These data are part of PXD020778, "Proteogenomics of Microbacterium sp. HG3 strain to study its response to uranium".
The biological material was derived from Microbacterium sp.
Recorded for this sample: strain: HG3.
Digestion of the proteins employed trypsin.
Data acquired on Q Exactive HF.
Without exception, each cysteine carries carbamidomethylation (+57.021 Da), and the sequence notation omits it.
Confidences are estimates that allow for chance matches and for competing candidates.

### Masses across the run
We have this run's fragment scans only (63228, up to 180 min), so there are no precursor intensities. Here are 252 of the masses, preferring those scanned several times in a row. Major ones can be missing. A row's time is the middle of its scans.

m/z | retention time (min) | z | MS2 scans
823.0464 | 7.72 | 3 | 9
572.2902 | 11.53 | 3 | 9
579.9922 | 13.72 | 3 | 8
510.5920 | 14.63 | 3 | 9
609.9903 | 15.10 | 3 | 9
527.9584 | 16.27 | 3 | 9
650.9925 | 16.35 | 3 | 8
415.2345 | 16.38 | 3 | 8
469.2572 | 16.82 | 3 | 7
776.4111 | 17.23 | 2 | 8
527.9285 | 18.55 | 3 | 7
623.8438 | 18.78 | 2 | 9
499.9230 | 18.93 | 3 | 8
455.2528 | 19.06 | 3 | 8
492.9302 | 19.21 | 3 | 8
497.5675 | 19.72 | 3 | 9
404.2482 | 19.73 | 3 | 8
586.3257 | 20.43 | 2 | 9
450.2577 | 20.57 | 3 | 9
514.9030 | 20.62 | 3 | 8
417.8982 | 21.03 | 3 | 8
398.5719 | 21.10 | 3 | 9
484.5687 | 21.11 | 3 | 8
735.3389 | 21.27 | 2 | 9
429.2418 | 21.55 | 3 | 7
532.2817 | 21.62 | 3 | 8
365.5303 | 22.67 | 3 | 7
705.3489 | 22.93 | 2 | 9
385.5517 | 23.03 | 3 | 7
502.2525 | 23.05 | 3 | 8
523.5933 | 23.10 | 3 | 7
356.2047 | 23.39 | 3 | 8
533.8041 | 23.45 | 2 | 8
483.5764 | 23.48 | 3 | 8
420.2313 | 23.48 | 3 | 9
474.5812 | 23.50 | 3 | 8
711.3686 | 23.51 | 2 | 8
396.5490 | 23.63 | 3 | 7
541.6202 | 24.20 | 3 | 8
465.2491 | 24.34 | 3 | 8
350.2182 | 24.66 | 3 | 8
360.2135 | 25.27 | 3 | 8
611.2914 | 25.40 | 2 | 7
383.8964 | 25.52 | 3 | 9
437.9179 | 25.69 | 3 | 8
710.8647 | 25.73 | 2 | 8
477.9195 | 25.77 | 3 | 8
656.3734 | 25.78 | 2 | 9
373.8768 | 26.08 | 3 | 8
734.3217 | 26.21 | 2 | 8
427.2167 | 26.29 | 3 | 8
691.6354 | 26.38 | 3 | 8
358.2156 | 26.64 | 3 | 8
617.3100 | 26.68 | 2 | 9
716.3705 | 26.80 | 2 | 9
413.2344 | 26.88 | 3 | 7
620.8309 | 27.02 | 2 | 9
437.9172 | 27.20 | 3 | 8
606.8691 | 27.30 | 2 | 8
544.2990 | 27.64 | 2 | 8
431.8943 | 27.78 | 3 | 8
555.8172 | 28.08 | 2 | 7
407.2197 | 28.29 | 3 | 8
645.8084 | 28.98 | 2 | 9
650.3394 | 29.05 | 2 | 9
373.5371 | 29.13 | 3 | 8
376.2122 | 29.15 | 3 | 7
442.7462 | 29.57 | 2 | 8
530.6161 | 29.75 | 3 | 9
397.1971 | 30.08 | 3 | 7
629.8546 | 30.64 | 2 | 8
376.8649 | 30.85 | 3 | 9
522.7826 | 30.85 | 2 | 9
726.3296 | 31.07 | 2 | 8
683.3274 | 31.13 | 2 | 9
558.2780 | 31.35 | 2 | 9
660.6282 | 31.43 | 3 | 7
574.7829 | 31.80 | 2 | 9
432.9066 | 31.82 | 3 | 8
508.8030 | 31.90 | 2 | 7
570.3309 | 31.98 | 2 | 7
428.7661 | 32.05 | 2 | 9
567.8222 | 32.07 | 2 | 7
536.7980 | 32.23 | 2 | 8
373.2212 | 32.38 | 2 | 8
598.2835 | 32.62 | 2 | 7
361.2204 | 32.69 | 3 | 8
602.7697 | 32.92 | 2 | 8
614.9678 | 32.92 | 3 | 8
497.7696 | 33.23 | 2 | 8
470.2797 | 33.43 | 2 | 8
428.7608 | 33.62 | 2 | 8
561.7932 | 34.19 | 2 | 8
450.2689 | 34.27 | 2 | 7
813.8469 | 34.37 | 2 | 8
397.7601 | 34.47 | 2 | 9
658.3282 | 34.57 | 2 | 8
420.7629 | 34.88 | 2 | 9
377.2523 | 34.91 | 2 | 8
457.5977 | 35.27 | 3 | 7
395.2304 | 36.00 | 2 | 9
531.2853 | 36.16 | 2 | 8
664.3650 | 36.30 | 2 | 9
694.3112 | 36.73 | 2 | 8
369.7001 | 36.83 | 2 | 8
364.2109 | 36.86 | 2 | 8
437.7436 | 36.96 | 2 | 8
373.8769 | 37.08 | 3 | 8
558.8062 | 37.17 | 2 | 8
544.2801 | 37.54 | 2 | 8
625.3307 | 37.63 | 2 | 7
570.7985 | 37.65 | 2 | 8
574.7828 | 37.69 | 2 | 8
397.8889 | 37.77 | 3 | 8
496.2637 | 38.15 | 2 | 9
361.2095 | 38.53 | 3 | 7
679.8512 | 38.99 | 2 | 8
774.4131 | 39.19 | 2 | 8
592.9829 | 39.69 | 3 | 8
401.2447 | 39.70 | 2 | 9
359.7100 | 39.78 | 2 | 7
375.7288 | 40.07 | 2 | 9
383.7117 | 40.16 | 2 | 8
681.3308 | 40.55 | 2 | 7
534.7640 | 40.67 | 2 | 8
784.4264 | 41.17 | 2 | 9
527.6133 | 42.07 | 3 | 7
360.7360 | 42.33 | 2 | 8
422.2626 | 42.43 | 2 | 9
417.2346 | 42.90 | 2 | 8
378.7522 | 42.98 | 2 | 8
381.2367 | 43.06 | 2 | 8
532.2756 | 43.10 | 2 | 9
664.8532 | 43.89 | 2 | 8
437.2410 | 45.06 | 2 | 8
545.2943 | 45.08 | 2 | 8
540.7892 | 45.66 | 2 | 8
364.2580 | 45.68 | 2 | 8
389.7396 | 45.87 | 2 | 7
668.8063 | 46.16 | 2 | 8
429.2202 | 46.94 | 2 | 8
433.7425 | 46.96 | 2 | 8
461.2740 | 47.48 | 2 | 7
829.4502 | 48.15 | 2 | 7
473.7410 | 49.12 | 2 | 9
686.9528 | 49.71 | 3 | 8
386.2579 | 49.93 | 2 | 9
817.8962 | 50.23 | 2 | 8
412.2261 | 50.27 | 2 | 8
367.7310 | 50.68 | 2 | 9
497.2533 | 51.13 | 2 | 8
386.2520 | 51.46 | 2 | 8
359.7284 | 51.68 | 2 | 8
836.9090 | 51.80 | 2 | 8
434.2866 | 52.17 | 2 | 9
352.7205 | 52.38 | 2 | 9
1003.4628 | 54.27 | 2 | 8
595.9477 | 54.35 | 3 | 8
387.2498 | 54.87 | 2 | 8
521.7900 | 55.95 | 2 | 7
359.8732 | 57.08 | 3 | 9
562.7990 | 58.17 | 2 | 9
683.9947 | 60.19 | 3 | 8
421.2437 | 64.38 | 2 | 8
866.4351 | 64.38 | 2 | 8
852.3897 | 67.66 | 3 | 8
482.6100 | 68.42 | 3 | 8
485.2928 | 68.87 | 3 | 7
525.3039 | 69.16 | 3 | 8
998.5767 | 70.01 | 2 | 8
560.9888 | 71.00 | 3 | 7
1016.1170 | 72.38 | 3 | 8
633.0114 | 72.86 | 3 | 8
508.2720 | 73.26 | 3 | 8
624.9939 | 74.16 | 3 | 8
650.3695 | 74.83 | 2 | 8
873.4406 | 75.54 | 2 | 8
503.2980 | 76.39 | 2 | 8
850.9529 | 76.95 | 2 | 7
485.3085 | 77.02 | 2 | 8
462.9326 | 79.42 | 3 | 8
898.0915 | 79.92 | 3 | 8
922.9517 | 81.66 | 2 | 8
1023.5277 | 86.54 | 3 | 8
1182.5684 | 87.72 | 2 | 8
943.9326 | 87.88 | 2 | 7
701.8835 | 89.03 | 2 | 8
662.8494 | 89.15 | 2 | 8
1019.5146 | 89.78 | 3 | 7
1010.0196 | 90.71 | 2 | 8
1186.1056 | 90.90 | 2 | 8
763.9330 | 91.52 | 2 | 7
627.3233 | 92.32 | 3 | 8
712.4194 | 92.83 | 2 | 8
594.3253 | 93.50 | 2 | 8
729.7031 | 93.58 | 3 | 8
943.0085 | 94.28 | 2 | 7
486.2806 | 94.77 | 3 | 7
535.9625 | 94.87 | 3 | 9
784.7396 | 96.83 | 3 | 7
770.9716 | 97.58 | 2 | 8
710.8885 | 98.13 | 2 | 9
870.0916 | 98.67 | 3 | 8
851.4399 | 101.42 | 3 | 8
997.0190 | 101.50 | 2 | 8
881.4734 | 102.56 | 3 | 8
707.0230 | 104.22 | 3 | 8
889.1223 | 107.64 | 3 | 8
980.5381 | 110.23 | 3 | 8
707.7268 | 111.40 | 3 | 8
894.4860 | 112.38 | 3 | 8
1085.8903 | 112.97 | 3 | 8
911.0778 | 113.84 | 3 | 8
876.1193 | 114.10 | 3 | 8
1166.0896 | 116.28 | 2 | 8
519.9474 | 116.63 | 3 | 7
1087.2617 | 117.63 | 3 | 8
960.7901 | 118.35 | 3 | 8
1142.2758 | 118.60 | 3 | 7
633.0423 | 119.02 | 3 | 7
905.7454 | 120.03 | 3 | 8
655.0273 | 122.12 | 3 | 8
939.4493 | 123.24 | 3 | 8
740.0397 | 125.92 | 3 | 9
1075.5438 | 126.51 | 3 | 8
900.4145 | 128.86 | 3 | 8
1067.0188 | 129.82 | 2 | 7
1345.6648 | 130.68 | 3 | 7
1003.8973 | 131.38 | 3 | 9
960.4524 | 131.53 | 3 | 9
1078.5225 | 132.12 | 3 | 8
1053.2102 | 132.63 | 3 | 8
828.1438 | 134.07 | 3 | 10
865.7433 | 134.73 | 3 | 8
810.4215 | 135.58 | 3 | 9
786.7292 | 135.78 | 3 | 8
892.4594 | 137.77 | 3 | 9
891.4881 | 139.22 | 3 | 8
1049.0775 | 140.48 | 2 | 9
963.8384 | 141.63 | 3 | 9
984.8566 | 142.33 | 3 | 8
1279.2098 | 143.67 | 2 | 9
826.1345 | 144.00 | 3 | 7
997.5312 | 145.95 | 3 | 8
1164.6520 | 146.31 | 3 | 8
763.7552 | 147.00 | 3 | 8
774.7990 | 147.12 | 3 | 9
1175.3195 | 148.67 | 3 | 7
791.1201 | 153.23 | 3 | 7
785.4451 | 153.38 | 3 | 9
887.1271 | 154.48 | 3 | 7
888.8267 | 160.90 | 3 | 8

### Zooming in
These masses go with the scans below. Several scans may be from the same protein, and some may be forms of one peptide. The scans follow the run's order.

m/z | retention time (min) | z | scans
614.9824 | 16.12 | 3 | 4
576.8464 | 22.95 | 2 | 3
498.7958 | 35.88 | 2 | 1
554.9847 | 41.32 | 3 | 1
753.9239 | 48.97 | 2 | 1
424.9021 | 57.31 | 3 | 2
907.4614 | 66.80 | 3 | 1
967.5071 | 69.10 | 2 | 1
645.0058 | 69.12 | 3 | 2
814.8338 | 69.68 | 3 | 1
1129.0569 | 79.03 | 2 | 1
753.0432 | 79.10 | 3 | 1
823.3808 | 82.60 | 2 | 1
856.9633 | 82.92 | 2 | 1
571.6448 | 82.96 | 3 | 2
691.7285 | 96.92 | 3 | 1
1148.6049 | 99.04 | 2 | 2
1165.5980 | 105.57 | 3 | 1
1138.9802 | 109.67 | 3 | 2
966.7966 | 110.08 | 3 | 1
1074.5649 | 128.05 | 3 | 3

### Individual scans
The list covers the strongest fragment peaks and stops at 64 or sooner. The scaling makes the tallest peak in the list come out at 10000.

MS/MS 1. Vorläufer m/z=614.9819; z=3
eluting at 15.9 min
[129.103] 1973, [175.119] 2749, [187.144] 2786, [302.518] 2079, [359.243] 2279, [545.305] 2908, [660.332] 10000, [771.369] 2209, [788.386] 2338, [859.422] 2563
Peptide call: KREQEELAAQDADLAR
Assignment confidence: 0.90
Ion assignments: [(660.332, "y_6"), (545.305, "y_5"), (175.119, "y_1"), (859.422, "y_8"), (788.386, "y_7"), (359.243, "y_3"), (771.369, "y_7-NH3")]

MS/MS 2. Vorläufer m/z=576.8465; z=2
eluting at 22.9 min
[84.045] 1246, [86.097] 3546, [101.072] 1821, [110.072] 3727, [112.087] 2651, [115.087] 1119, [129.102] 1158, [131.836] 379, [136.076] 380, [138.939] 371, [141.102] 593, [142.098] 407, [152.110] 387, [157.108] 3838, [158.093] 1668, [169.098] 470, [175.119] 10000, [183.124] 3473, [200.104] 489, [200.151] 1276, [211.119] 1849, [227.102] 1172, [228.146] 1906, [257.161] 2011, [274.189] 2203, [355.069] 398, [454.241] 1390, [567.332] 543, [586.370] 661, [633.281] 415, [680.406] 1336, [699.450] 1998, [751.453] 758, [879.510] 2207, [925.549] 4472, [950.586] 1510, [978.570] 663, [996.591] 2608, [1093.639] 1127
Peptide call: RAPEIIAQVR
Assignment confidence: 0.99
Ion assignments: [(175.119, "y_1"), (925.549, "y_8"), (157.108, "y_1-H2O"), (86.097, "Imm-L/I"), (112.087, "Imm-R-NH3"), (996.591, "y_9"), (879.510, "b_8"), (274.189, "y_2"), (257.161, "y_2-NH3"), (699.450, "y_6"), (228.146, "b_2"), (211.119, "b_2-NH3"), (101.072, "Imm-Q"), (158.093, "y_1-NH3"), (950.586, "a_9"), (454.241, "b_4"), (680.406, "b_6"), (200.151, "a_2"), (84.045, "Imm-E-H2O"), (227.102, "PE internal"), (751.453, "b_7"), (978.570, "b_9"), (586.370, "y_5"), (141.102, "AP-CO internal"), (567.332, "b_5"), (200.104, "AQ internal"), (169.098, "AP internal")]

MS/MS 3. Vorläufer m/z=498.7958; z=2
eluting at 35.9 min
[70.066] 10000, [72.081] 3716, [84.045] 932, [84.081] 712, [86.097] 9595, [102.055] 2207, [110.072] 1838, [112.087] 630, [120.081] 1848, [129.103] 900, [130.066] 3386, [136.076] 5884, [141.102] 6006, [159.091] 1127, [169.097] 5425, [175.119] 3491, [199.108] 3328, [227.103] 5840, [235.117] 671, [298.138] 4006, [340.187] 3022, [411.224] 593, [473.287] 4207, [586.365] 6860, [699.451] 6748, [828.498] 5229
Relative to scan 2, this peptide measures about 156.10 Da lighter. The peaks in common include that scan's y_1, y_5 and y_6. Shifted by that mass: that scan's b_4 to 298.138 (b_3 here), b_5 to 411.224 (b_4 here).
Peptide call: APEIIAQVR
Assignment confidence: 0.99
Ion assignments: [(70.066, "Imm-P"), (86.097, "Imm-L/I"), (586.365, "y_5"), (699.451, "y_6"), (141.102, "a_2"), (227.103, "PE internal"), (169.097, "b_2"), (828.498, "y_7"), (473.287, "y_4"), (298.138, "b_3"), (72.081, "Imm-V"), (175.119, "y_1"), (199.108, "PE-CO internal"), (340.187, "PEI internal"), (102.055, "Imm-E"), (84.045, "Imm-E-H2O"), (112.087, "Imm-R-NH3"), (411.224, "b_4")]

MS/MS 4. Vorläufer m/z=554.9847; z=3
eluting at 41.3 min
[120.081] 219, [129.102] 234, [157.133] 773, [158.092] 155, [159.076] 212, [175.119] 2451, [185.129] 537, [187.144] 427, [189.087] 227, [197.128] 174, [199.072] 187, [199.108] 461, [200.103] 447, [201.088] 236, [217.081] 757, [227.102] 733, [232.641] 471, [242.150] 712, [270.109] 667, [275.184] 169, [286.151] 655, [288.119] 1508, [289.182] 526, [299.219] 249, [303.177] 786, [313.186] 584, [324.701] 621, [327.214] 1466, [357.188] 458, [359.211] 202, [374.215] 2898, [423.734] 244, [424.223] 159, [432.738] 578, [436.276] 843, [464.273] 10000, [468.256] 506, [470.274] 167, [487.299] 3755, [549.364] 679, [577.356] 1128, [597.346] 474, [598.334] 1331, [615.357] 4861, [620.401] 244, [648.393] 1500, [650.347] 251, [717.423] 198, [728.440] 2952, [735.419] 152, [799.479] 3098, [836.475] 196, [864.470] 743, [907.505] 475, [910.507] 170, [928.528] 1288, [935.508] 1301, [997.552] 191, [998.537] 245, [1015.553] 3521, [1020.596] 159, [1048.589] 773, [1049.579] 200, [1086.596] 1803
Peptide call: RVAHLASEALQLAQR
Assignment confidence: 0.99
Ion assignments: [(464.273, "b_4"), (615.357, "y_5"), (487.299, "y_4"), (1015.553, "y_9"), (799.479, "y_7"), (728.440, "y_6"), (374.215, "y_3"), (175.119, "y_1"), (1086.596, "y_10"), (288.119, "ASE internal"), (648.393, "b_6"), (327.214, "b_3"), (598.334, "y_5-NH3"), (935.508, "b_9"), (928.528, "y_8"), (577.356, "b_5"), (436.276, "a_4"), (303.177, "y_2"), (157.133, "LA-CO internal"), (1048.589, "b_10"), (217.081, "SE internal"), (864.470, "b_8"), (242.150, "LQ internal"), (549.364, "a_5"), (270.109, "ASE-H2O internal"), (286.151, "y_2-NH3"), (324.701, "b_6 2+"), (313.186, "ALQ internal"), (432.738, "b_8 2+"), (185.129, "LA internal"), (289.182, "b_5 2+"), (468.256, "b_9 2+"), (907.505, "a_9"), (232.641, "b_4 2+"), (357.188, "y_3-NH3"), (200.103, "AQ internal"), (299.219, "a_3"), (620.401, "a_6"), (423.734, "b_8-H2O 2+"), (201.088, "EA internal"), (189.087, "SE-CO internal"), (120.081, "b_2-NH3 2+"), (159.076, "AS internal"), (359.211, "b_7-H2O 2+"), (836.475, "a_8"), (199.072, "SE-H2O internal"), (910.507, "y_8-H2O"), (470.274, "y_4-NH3"), (1020.596, "a_10"), (424.223, "b_8-NH3 2+"), (158.092, "y_1-NH3"), (735.419, "b_7")]

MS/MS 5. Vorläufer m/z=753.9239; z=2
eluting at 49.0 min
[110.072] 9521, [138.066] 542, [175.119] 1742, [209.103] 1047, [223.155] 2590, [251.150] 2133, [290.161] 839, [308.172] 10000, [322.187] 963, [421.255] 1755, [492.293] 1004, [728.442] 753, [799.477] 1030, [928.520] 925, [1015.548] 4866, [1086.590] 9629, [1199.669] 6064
Relative to scan 4, this peptide measures about 156.10 Da lighter. The peaks in common include scan 4's y_1, y_6, y_7, y_8, y_9 and y_10. Shifted by that mass: scan 4's b_4 to 308.172 (b_3 here), b_5 to 421.255 (b_4 here), b_6 to 492.293 (b_5 here).
Peptide call: VAHLASEALQLAQR
Assignment confidence: 0.99
Ion assignments: [(308.172, "b_3"), (1086.590, "y_10"), (110.072, "Imm-H"), (1199.669, "y_11"), (1015.548, "y_9"), (223.155, "HL-CO internal"), (251.150, "HL internal"), (421.255, "b_4"), (175.119, "y_1"), (209.103, "AH internal"), (799.477, "y_7"), (492.293, "b_5"), (322.187, "AHL internal"), (928.520, "y_8"), (290.161, "b_3-H2O"), (728.442, "y_6")]

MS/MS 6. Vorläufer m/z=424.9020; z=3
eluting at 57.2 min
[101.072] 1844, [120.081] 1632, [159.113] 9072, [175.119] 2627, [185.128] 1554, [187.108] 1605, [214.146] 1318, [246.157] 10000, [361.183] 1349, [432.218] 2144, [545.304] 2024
Peptide call: SVLASAAQLADAR
Assignment confidence: 0.99
Ion assignments: [(246.157, "y_2"), (159.113, "a_2"), (175.119, "y_1"), (432.218, "y_4"), (545.304, "y_5"), (101.072, "Imm-Q"), (187.108, "b_2"), (185.128, "LA internal"), (361.183, "y_3")]

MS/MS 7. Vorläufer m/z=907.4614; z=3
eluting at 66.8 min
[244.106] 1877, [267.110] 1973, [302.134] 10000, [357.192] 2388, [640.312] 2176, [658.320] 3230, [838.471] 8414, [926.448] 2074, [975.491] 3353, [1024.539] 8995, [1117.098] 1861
Peptide call: TAEWGLLPVTAEEALDADKGGQHRR
Assignment confidence: 0.85
Alternative assignments: TAEWGLLPVSAEEALDAEKGGQHRR, 0.05
The evidence is split between these peptides.
Ion assignments, taking the likeliest candidate: [(302.134, "b_3"), (1024.539, "y_9"), (838.471, "y_7"), (975.491, "y_18 2+"), (658.320, "b_6"), (357.192, "WGL internal"), (640.312, "b_6-H2O"), (244.106, "WG internal"), (1117.098, "y_21 2+")]

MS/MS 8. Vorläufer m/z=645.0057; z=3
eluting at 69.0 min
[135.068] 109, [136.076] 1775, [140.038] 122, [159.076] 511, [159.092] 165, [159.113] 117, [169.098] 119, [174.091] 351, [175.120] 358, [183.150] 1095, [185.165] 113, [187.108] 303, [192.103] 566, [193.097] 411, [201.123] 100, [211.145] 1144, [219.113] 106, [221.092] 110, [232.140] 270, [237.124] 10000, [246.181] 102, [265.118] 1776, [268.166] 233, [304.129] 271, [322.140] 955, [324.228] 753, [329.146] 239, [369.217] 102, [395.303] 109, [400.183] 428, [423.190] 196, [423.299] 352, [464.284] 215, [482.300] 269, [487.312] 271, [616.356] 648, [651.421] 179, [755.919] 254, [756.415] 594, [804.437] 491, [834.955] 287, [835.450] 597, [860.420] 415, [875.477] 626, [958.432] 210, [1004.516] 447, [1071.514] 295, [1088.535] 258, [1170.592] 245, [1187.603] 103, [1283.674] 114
Peptide call: TYGTPLLVLDEDEVRGR
Assignment confidence: 0.99
Ion assignments: [(237.124, "a_2"), (265.118, "b_2"), (136.076, "Imm-Y"), (211.145, "PL internal"), (183.150, "PL-CO internal"), (322.140, "b_3"), (324.228, "PLL internal"), (616.356, "y_5"), (159.076, "GT internal"), (860.420, "y_7"), (193.097, "YG-CO internal"), (175.120, "y_1"), (423.299, "PLLV internal"), (1071.514, "y_9-NH3"), (834.955, "y_15 2+"), (487.312, "y_4"), (304.129, "b_3-H2O"), (232.140, "y_2"), (1088.535, "y_9"), (755.919, "y_13 2+"), (1170.592, "y_10-NH3"), (958.432, "y_8-NH3"), (423.190, "b_4"), (1283.674, "y_11-NH3"), (221.092, "YG internal"), (1187.603, "y_10"), (369.217, "GTPL internal")]

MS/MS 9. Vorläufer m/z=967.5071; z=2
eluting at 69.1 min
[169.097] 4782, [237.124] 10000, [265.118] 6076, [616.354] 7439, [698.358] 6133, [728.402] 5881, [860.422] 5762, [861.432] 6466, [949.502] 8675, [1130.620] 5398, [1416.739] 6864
Peptide call: TYGTPLLVLDEDEVRGR at M+1
Assignment confidence: 0.60
Alternative assignments: anything else, 0.40
Ion assignments: [(237.124, "a_2"), (616.354, "y_5"), (861.432, "y_7 13C"), (265.118, "b_2"), (728.402, "b_7-H2O"), (860.422, "y_7")]

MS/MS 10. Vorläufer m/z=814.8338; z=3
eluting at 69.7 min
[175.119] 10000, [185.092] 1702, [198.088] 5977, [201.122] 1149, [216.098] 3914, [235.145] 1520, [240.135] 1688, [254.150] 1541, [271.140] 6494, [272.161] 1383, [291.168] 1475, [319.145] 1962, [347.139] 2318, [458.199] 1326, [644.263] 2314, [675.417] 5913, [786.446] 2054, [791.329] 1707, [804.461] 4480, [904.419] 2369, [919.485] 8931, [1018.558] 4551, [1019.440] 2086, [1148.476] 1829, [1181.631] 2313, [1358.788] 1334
Peptide call: no reliable match

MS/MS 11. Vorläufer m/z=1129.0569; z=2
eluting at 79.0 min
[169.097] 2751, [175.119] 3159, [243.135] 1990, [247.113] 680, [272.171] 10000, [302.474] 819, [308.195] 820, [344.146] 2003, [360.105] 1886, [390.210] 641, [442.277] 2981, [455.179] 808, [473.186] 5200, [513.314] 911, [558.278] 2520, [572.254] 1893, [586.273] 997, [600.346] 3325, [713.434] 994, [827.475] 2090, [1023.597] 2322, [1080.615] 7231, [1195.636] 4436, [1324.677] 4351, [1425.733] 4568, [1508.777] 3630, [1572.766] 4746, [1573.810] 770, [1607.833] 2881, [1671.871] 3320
Peptide call: IEDDIVM[Oxidation]TEDGPVNLSAGIPR
Assignment confidence: 0.99
Ion assignments: [(272.171, "y_2"), (1080.615, "y_11"), (473.186, "b_4"), (1572.766, "y_15"), (1425.733, "y_14"), (1195.636, "y_12"), (1324.677, "y_13"), (1508.777, "y_15-CH4SO"), (600.346, "y_6"), (175.119, "y_1"), (442.277, "y_4"), (1607.833, "y_16-CH4SO"), (558.278, "a_5"), (1023.597, "y_10"), (827.475, "y_8"), (344.146, "DDI internal"), (243.135, "b_2"), (360.105, "EDD internal"), (586.273, "b_5"), (713.434, "y_7"), (513.314, "y_5"), (455.179, "b_4-H2O"), (247.113, "VM[Oxidation] internal")]

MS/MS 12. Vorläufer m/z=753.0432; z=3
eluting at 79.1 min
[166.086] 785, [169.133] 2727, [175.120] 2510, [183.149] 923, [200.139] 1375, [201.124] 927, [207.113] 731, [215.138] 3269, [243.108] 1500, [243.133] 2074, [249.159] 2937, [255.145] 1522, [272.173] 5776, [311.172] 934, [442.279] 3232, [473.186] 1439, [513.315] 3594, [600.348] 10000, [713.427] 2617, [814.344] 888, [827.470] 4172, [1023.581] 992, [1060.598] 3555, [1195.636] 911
The same neutral mass as scan 11, at another charge and at about the same time. Shared peaks include scan 11's y_2, y_4, y_5, y_6, y_7, y_8, y_10 and y_12.
Peptide call: IEDDIVM[Oxidation]TEDGPVNLSAGIPR
Assignment confidence: 0.90
Ion assignments: [(600.348, "y_6"), (272.173, "y_2"), (827.470, "y_8"), (513.315, "y_5"), (215.138, "a_2"), (442.279, "y_4"), (713.427, "y_7"), (175.120, "y_1"), (243.133, "b_2"), (255.145, "y_2-NH3"), (473.186, "b_4"), (1023.581, "y_10"), (311.172, "PVN internal"), (201.124, "LS internal"), (1195.636, "y_12")]

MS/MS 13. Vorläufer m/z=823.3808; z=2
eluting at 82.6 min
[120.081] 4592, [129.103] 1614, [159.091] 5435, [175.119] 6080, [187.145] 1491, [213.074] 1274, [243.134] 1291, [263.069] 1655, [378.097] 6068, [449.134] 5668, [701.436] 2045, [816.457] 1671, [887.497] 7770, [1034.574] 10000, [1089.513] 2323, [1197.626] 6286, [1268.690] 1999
Peptide call: M[Oxidation]DDAYFADSAALLAR
Assignment confidence: 0.99
Ion assignments: [(1034.574, "y_10"), (887.497, "y_9"), (1197.626, "y_11"), (175.119, "y_1"), (378.097, "b_3"), (449.134, "b_4"), (120.081, "Imm-F"), (701.436, "y_7"), (816.457, "y_8"), (263.069, "b_2")]

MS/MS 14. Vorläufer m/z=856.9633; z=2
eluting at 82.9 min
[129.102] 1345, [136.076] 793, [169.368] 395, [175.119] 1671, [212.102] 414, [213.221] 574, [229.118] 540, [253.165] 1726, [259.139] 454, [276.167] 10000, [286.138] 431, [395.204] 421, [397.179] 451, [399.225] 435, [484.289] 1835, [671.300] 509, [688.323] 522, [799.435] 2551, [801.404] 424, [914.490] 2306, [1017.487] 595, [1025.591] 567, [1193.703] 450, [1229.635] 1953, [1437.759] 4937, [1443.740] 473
Peptide call: LRVDLSDLLPAEDTR
Assignment confidence: 0.99
Ion assignments: [(276.167, "y_2"), (1437.759, "b_13"), (799.435, "b_7"), (914.490, "y_8"), (1229.635, "y_11"), (484.289, "b_4"), (253.165, "b_2-NH3"), (175.119, "y_1"), (1025.591, "b_9"), (229.118, "DL internal"), (688.323, "y_6"), (671.300, "y_6-NH3"), (1443.740, "y_13"), (259.139, "y_2-NH3"), (1193.703, "b_11"), (801.404, "y_7")]

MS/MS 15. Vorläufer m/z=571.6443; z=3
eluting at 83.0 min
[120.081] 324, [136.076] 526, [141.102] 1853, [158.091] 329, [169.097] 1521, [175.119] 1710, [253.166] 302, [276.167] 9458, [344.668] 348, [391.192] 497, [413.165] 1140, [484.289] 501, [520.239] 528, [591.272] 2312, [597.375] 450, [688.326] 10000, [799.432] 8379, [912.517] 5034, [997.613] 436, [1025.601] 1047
Same neutral mass as scan 14, in a different charge state and at about the same time. The peaks in common include that scan's b_4, b_7, b_9, y_1, y_2 and y_6.
Peptide call: LRVDLSDLLPAEDTR
Assignment confidence: 0.99
Ion assignments: [(688.326, "y_6"), (276.167, "y_2"), (799.432, "b_7"), (912.517, "b_8"), (591.272, "y_5"), (141.102, "PA-CO internal"), (175.119, "y_1"), (169.097, "PA internal"), (413.165, "PAED internal"), (1025.601, "b_9"), (520.239, "y_4"), (484.289, "b_4"), (391.192, "y_3"), (597.375, "b_5"), (344.668, "y_6 2+"), (158.091, "y_1-NH3"), (253.166, "b_2-NH3")]

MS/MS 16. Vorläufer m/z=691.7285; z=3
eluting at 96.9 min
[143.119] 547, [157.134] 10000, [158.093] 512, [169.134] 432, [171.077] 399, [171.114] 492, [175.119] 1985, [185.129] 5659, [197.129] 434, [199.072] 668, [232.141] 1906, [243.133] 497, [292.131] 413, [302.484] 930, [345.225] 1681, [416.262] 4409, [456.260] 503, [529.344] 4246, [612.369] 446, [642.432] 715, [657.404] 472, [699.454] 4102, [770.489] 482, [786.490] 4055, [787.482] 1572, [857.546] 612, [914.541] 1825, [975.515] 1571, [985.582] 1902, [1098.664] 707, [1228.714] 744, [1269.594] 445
Peptide call: ALESFGIKEIAQSGLLAIGR
Assignment confidence: 0.99
Ion assignments: [(157.134, "a_2"), (185.129, "b_2"), (416.262, "y_4"), (529.344, "y_5"), (699.454, "y_7"), (786.490, "y_8"), (175.119, "y_1"), (232.141, "y_2"), (985.582, "y_10"), (914.541, "y_9"), (345.225, "y_3"), (975.515, "b_9"), (642.432, "y_6"), (1098.664, "y_11"), (143.119, "GI-CO internal"), (158.093, "y_1-NH3"), (243.133, "LE internal"), (171.114, "GI internal"), (292.131, "SFG internal")]

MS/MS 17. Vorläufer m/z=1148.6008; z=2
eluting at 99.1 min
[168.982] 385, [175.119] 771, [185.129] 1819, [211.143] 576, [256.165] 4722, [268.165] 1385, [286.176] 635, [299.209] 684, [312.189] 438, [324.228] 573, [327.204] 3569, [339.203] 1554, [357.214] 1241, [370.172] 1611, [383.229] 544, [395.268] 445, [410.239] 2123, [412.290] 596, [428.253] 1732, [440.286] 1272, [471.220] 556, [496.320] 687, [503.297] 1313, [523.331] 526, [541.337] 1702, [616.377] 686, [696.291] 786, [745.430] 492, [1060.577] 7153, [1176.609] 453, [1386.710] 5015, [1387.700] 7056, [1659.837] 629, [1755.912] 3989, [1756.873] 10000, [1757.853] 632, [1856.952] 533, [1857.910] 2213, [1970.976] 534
Peptide call: ALAALTPSGQPNDPFAELSQLR
Assignment confidence: 0.99
Ion assignments: [(1060.577, "y_9"), (1386.710, "y_12"), (256.165, "b_3"), (327.204, "b_4"), (185.129, "b_2"), (541.337, "b_6"), (370.172, "PSGQ internal"), (268.165, "ALT-H2O internal"), (503.297, "y_4"), (440.286, "b_5"), (357.214, "AALT internal"), (175.119, "y_1"), (616.377, "y_5"), (299.209, "a_4"), (286.176, "ALT internal"), (412.290, "a_5"), (383.229, "ALTP internal"), (523.331, "b_6-H2O"), (745.430, "y_6")]

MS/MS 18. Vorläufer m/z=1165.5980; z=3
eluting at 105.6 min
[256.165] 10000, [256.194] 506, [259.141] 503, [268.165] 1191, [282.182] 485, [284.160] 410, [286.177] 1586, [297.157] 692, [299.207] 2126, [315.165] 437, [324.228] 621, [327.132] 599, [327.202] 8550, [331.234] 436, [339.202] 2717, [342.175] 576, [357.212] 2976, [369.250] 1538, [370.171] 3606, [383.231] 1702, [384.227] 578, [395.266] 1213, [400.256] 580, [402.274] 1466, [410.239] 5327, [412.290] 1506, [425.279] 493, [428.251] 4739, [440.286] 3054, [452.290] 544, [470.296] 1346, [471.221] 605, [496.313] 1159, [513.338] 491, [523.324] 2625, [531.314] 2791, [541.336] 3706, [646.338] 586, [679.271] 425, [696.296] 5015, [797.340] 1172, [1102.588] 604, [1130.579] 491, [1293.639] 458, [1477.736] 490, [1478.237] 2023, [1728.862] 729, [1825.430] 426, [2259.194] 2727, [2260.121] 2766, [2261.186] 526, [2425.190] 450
Relative to scan 17, this peptide measures about 1198.59 Da heavier. Shared peaks include scan 17's b_3, b_4, b_5 and b_6. Moved by the same mass: that scan's y_9 to 2259.194 (y_21 here).
Peptide call: ALAALTPSGQPNDPFAELSQLRDANSALDEAIAK
Assignment confidence: 0.90
Ion assignments: [(256.165, "b_3"), (327.202, "b_4"), (541.336, "b_6"), (370.171, "PSGQ internal"), (440.286, "b_5"), (357.212, "AALT internal"), (531.314, "y_5"), (2259.194, "y_21"), (523.324, "b_6-H2O"), (299.207, "a_4"), (383.231, "ALTP internal"), (286.177, "ALT internal"), (369.250, "LAAL internal"), (412.290, "a_5"), (402.274, "y_4"), (268.165, "ALT-H2O internal"), (1102.588, "y_11"), (327.132, "PND internal"), (646.338, "y_6"), (2261.186, "b_22-NH3"), (1130.579, "b_22-H2O 2+"), (513.338, "a_6"), (1477.736, "y_28 2+"), (315.165, "y_6-NH3 2+"), (331.234, "y_3")]

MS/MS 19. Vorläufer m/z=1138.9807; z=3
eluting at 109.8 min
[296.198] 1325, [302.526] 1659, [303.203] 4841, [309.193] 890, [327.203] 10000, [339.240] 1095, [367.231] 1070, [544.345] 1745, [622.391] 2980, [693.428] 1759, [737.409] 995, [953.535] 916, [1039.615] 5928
Peptide call: TPKPVVASGGISSLDDIAALRDLVPLGVEGAIVGK
Assignment confidence: 0.60
Alternative assignments: anything else, 0.40
Ion assignments: [(327.203, "b_3"), (1039.615, "y_11"), (303.203, "y_3"), (622.391, "b_6"), (693.428, "b_7"), (544.345, "y_6"), (296.198, "PVV internal"), (367.231, "PVVA internal"), (309.193, "b_3-H2O")]

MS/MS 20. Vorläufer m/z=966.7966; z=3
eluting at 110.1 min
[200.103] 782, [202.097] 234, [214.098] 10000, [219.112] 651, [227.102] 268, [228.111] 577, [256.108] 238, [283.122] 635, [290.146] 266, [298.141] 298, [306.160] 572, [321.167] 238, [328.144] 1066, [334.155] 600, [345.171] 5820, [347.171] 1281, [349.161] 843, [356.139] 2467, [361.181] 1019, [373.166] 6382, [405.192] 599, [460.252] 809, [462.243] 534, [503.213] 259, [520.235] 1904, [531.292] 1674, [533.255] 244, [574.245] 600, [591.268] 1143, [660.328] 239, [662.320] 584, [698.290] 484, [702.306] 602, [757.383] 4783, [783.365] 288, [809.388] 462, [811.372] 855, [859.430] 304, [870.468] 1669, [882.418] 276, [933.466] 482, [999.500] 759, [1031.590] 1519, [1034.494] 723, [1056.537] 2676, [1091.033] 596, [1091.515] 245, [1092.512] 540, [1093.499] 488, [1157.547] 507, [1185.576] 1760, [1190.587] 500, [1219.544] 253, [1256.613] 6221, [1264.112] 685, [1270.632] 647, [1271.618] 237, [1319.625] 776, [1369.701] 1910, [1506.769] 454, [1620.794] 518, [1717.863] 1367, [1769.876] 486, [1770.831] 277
Peptide call: WWFAQLSDFPNHIAEGELPEAVADR
Assignment confidence: 0.99
Ion assignments: [(373.166, "b_2"), (1256.613, "y_12"), (345.171, "a_2"), (757.383, "y_7"), (1056.537, "y_10"), (1369.701, "y_13"), (520.235, "b_3"), (1185.576, "y_11"), (531.292, "y_5"), (870.468, "y_8"), (1717.863, "y_16"), (347.171, "FAQ internal"), (591.268, "b_4"), (361.181, "y_3"), (349.161, "PNH internal"), (460.252, "y_4"), (200.103, "AQ internal"), (999.500, "y_9"), (219.112, "FA internal"), (702.306, "b_5-NH3"), (334.155, "WF internal"), (405.192, "WFA internal"), (306.160, "WF-CO internal"), (462.243, "PNHI internal"), (1620.794, "y_15"), (1506.769, "y_14"), (859.430, "y_16 2+"), (298.141, "PEA internal"), (227.102, "PE internal"), (290.146, "y_2"), (533.255, "WFAQ internal"), (660.328, "y_6")]

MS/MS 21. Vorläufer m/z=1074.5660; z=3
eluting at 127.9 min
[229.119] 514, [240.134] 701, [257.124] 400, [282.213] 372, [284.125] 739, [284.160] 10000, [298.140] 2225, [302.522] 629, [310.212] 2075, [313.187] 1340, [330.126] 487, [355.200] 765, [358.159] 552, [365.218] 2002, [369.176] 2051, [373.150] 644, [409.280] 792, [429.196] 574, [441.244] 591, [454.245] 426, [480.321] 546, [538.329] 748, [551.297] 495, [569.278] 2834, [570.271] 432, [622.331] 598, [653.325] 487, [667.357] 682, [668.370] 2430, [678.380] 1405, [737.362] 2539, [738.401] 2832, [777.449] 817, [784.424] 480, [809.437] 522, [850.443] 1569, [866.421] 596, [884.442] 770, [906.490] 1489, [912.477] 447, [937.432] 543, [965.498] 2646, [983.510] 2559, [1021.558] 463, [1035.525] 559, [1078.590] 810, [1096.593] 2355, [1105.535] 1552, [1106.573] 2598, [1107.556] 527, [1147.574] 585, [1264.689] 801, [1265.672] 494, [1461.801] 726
Peptide call: AIQAGQVDTVLPAPVWADPAEAPIVVEEAPAP
Assignment confidence: 0.90
Ion assignments: [(284.160, "y_3"), (965.498, "b_10-H2O"), (983.510, "b_10"), (668.370, "b_7"), (1096.593, "b_11"), (298.140, "PAE internal"), (310.212, "VLP internal"), (369.176, "PAEA internal"), (365.218, "PAPV internal"), (906.490, "y_9-H2O"), (313.187, "b_3"), (1078.590, "b_11-H2O"), (1264.689, "b_13"), (409.280, "PIVV internal"), (884.442, "b_9"), (355.200, "y_4"), (284.125, "ADP internal"), (240.134, "APA internal"), (373.150, "WAD internal"), (622.331, "PAPVWA internal"), (866.421, "b_9-H2O"), (441.244, "b_5"), (429.196, "VEEA internal"), (358.159, "VEE internal"), (229.119, "VE internal"), (551.297, "b_6-H2O"), (330.126, "EEA internal"), (1021.558, "y_10"), (454.245, "APVW internal"), (257.124, "QAG internal")]

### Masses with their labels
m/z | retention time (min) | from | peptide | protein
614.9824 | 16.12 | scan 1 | KREQEELAAQDADLAR | Uncharacterized protein (A0ACD4B225)
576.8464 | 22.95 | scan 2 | RAPEIIAQVR | Uncharacterized protein (A0ACD4B225)
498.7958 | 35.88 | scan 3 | APEIIAQVR | Uncharacterized protein (A0ACD4B225)
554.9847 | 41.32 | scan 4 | RVAHLASEALQLAQR | Uncharacterized protein (A0ACD4B225)
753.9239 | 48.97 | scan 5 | VAHLASEALQLAQR | Uncharacterized protein (A0ACD4B225)
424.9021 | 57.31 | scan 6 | SVLASAAQLADAR | -
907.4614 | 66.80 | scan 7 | TAEWGLLPVTAEEALDADKGGQHRR | Xaa-Pro aminopeptidase (A0AAD3ZZT5)
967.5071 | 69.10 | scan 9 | TYGTPLLVLDEDEVRGR at M+1 (uncertain) | lysA, if the peptide is right
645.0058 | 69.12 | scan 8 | TYGTPLLVLDEDEVRGR | lysA
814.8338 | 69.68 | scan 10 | not assigned | -
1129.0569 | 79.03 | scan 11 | IEDDIVM[Oxidation]TEDGPVNLSAGIPR | Xaa-Pro aminopeptidase (A0AAD3ZZT5)
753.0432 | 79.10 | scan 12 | IEDDIVM[Oxidation]TEDGPVNLSAGIPR | Xaa-Pro aminopeptidase (A0AAD3ZZT5)
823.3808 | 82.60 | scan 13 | M[Oxidation]DDAYFADSAALLAR | -
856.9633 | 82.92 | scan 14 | LRVDLSDLLPAEDTR | Uncharacterized protein (A0ACD4B225)
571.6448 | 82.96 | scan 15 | LRVDLSDLLPAEDTR | Uncharacterized protein (A0ACD4B225)
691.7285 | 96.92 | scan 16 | ALESFGIKEIAQSGLLAIGR | -
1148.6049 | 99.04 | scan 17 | ALAALTPSGQPNDPFAELSQLR | Uncharacterized protein (A0ACD4B225)
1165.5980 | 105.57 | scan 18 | ALAALTPSGQPNDPFAELSQLRDANSALDEAIAK | Uncharacterized protein (A0ACD4B225)
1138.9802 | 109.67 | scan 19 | TPKPVVASGGISSLDDIAALRDLVPLGVEGAIVGK (uncertain) | -
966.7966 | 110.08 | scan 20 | WWFAQLSDFPNHIAEGELPEAVADR | -
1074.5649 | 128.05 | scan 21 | AIQAGQVDTVLPAPVWADPAEAPIVVEEAPAP | -

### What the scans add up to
- Scans 1, 2, 3, 4, 5, 14, 15, 17 and 18: 8 peptides of Uncharacterized protein (NMQ05_11275, A0ACD4B225, Microbacterium maritypicum). These scans cover residues 9-24, 125-134, 267-300, 354-368 and 377-391 of its 442 residues.
- Scans 7, 11 and 12: 2 peptides of Xaa-Pro aminopeptidase (F6W70_05575, A0AAD3ZZT5, Microbacterium maritypicum). These scans cover residues 353-377 and 439-459 of its 473 residues.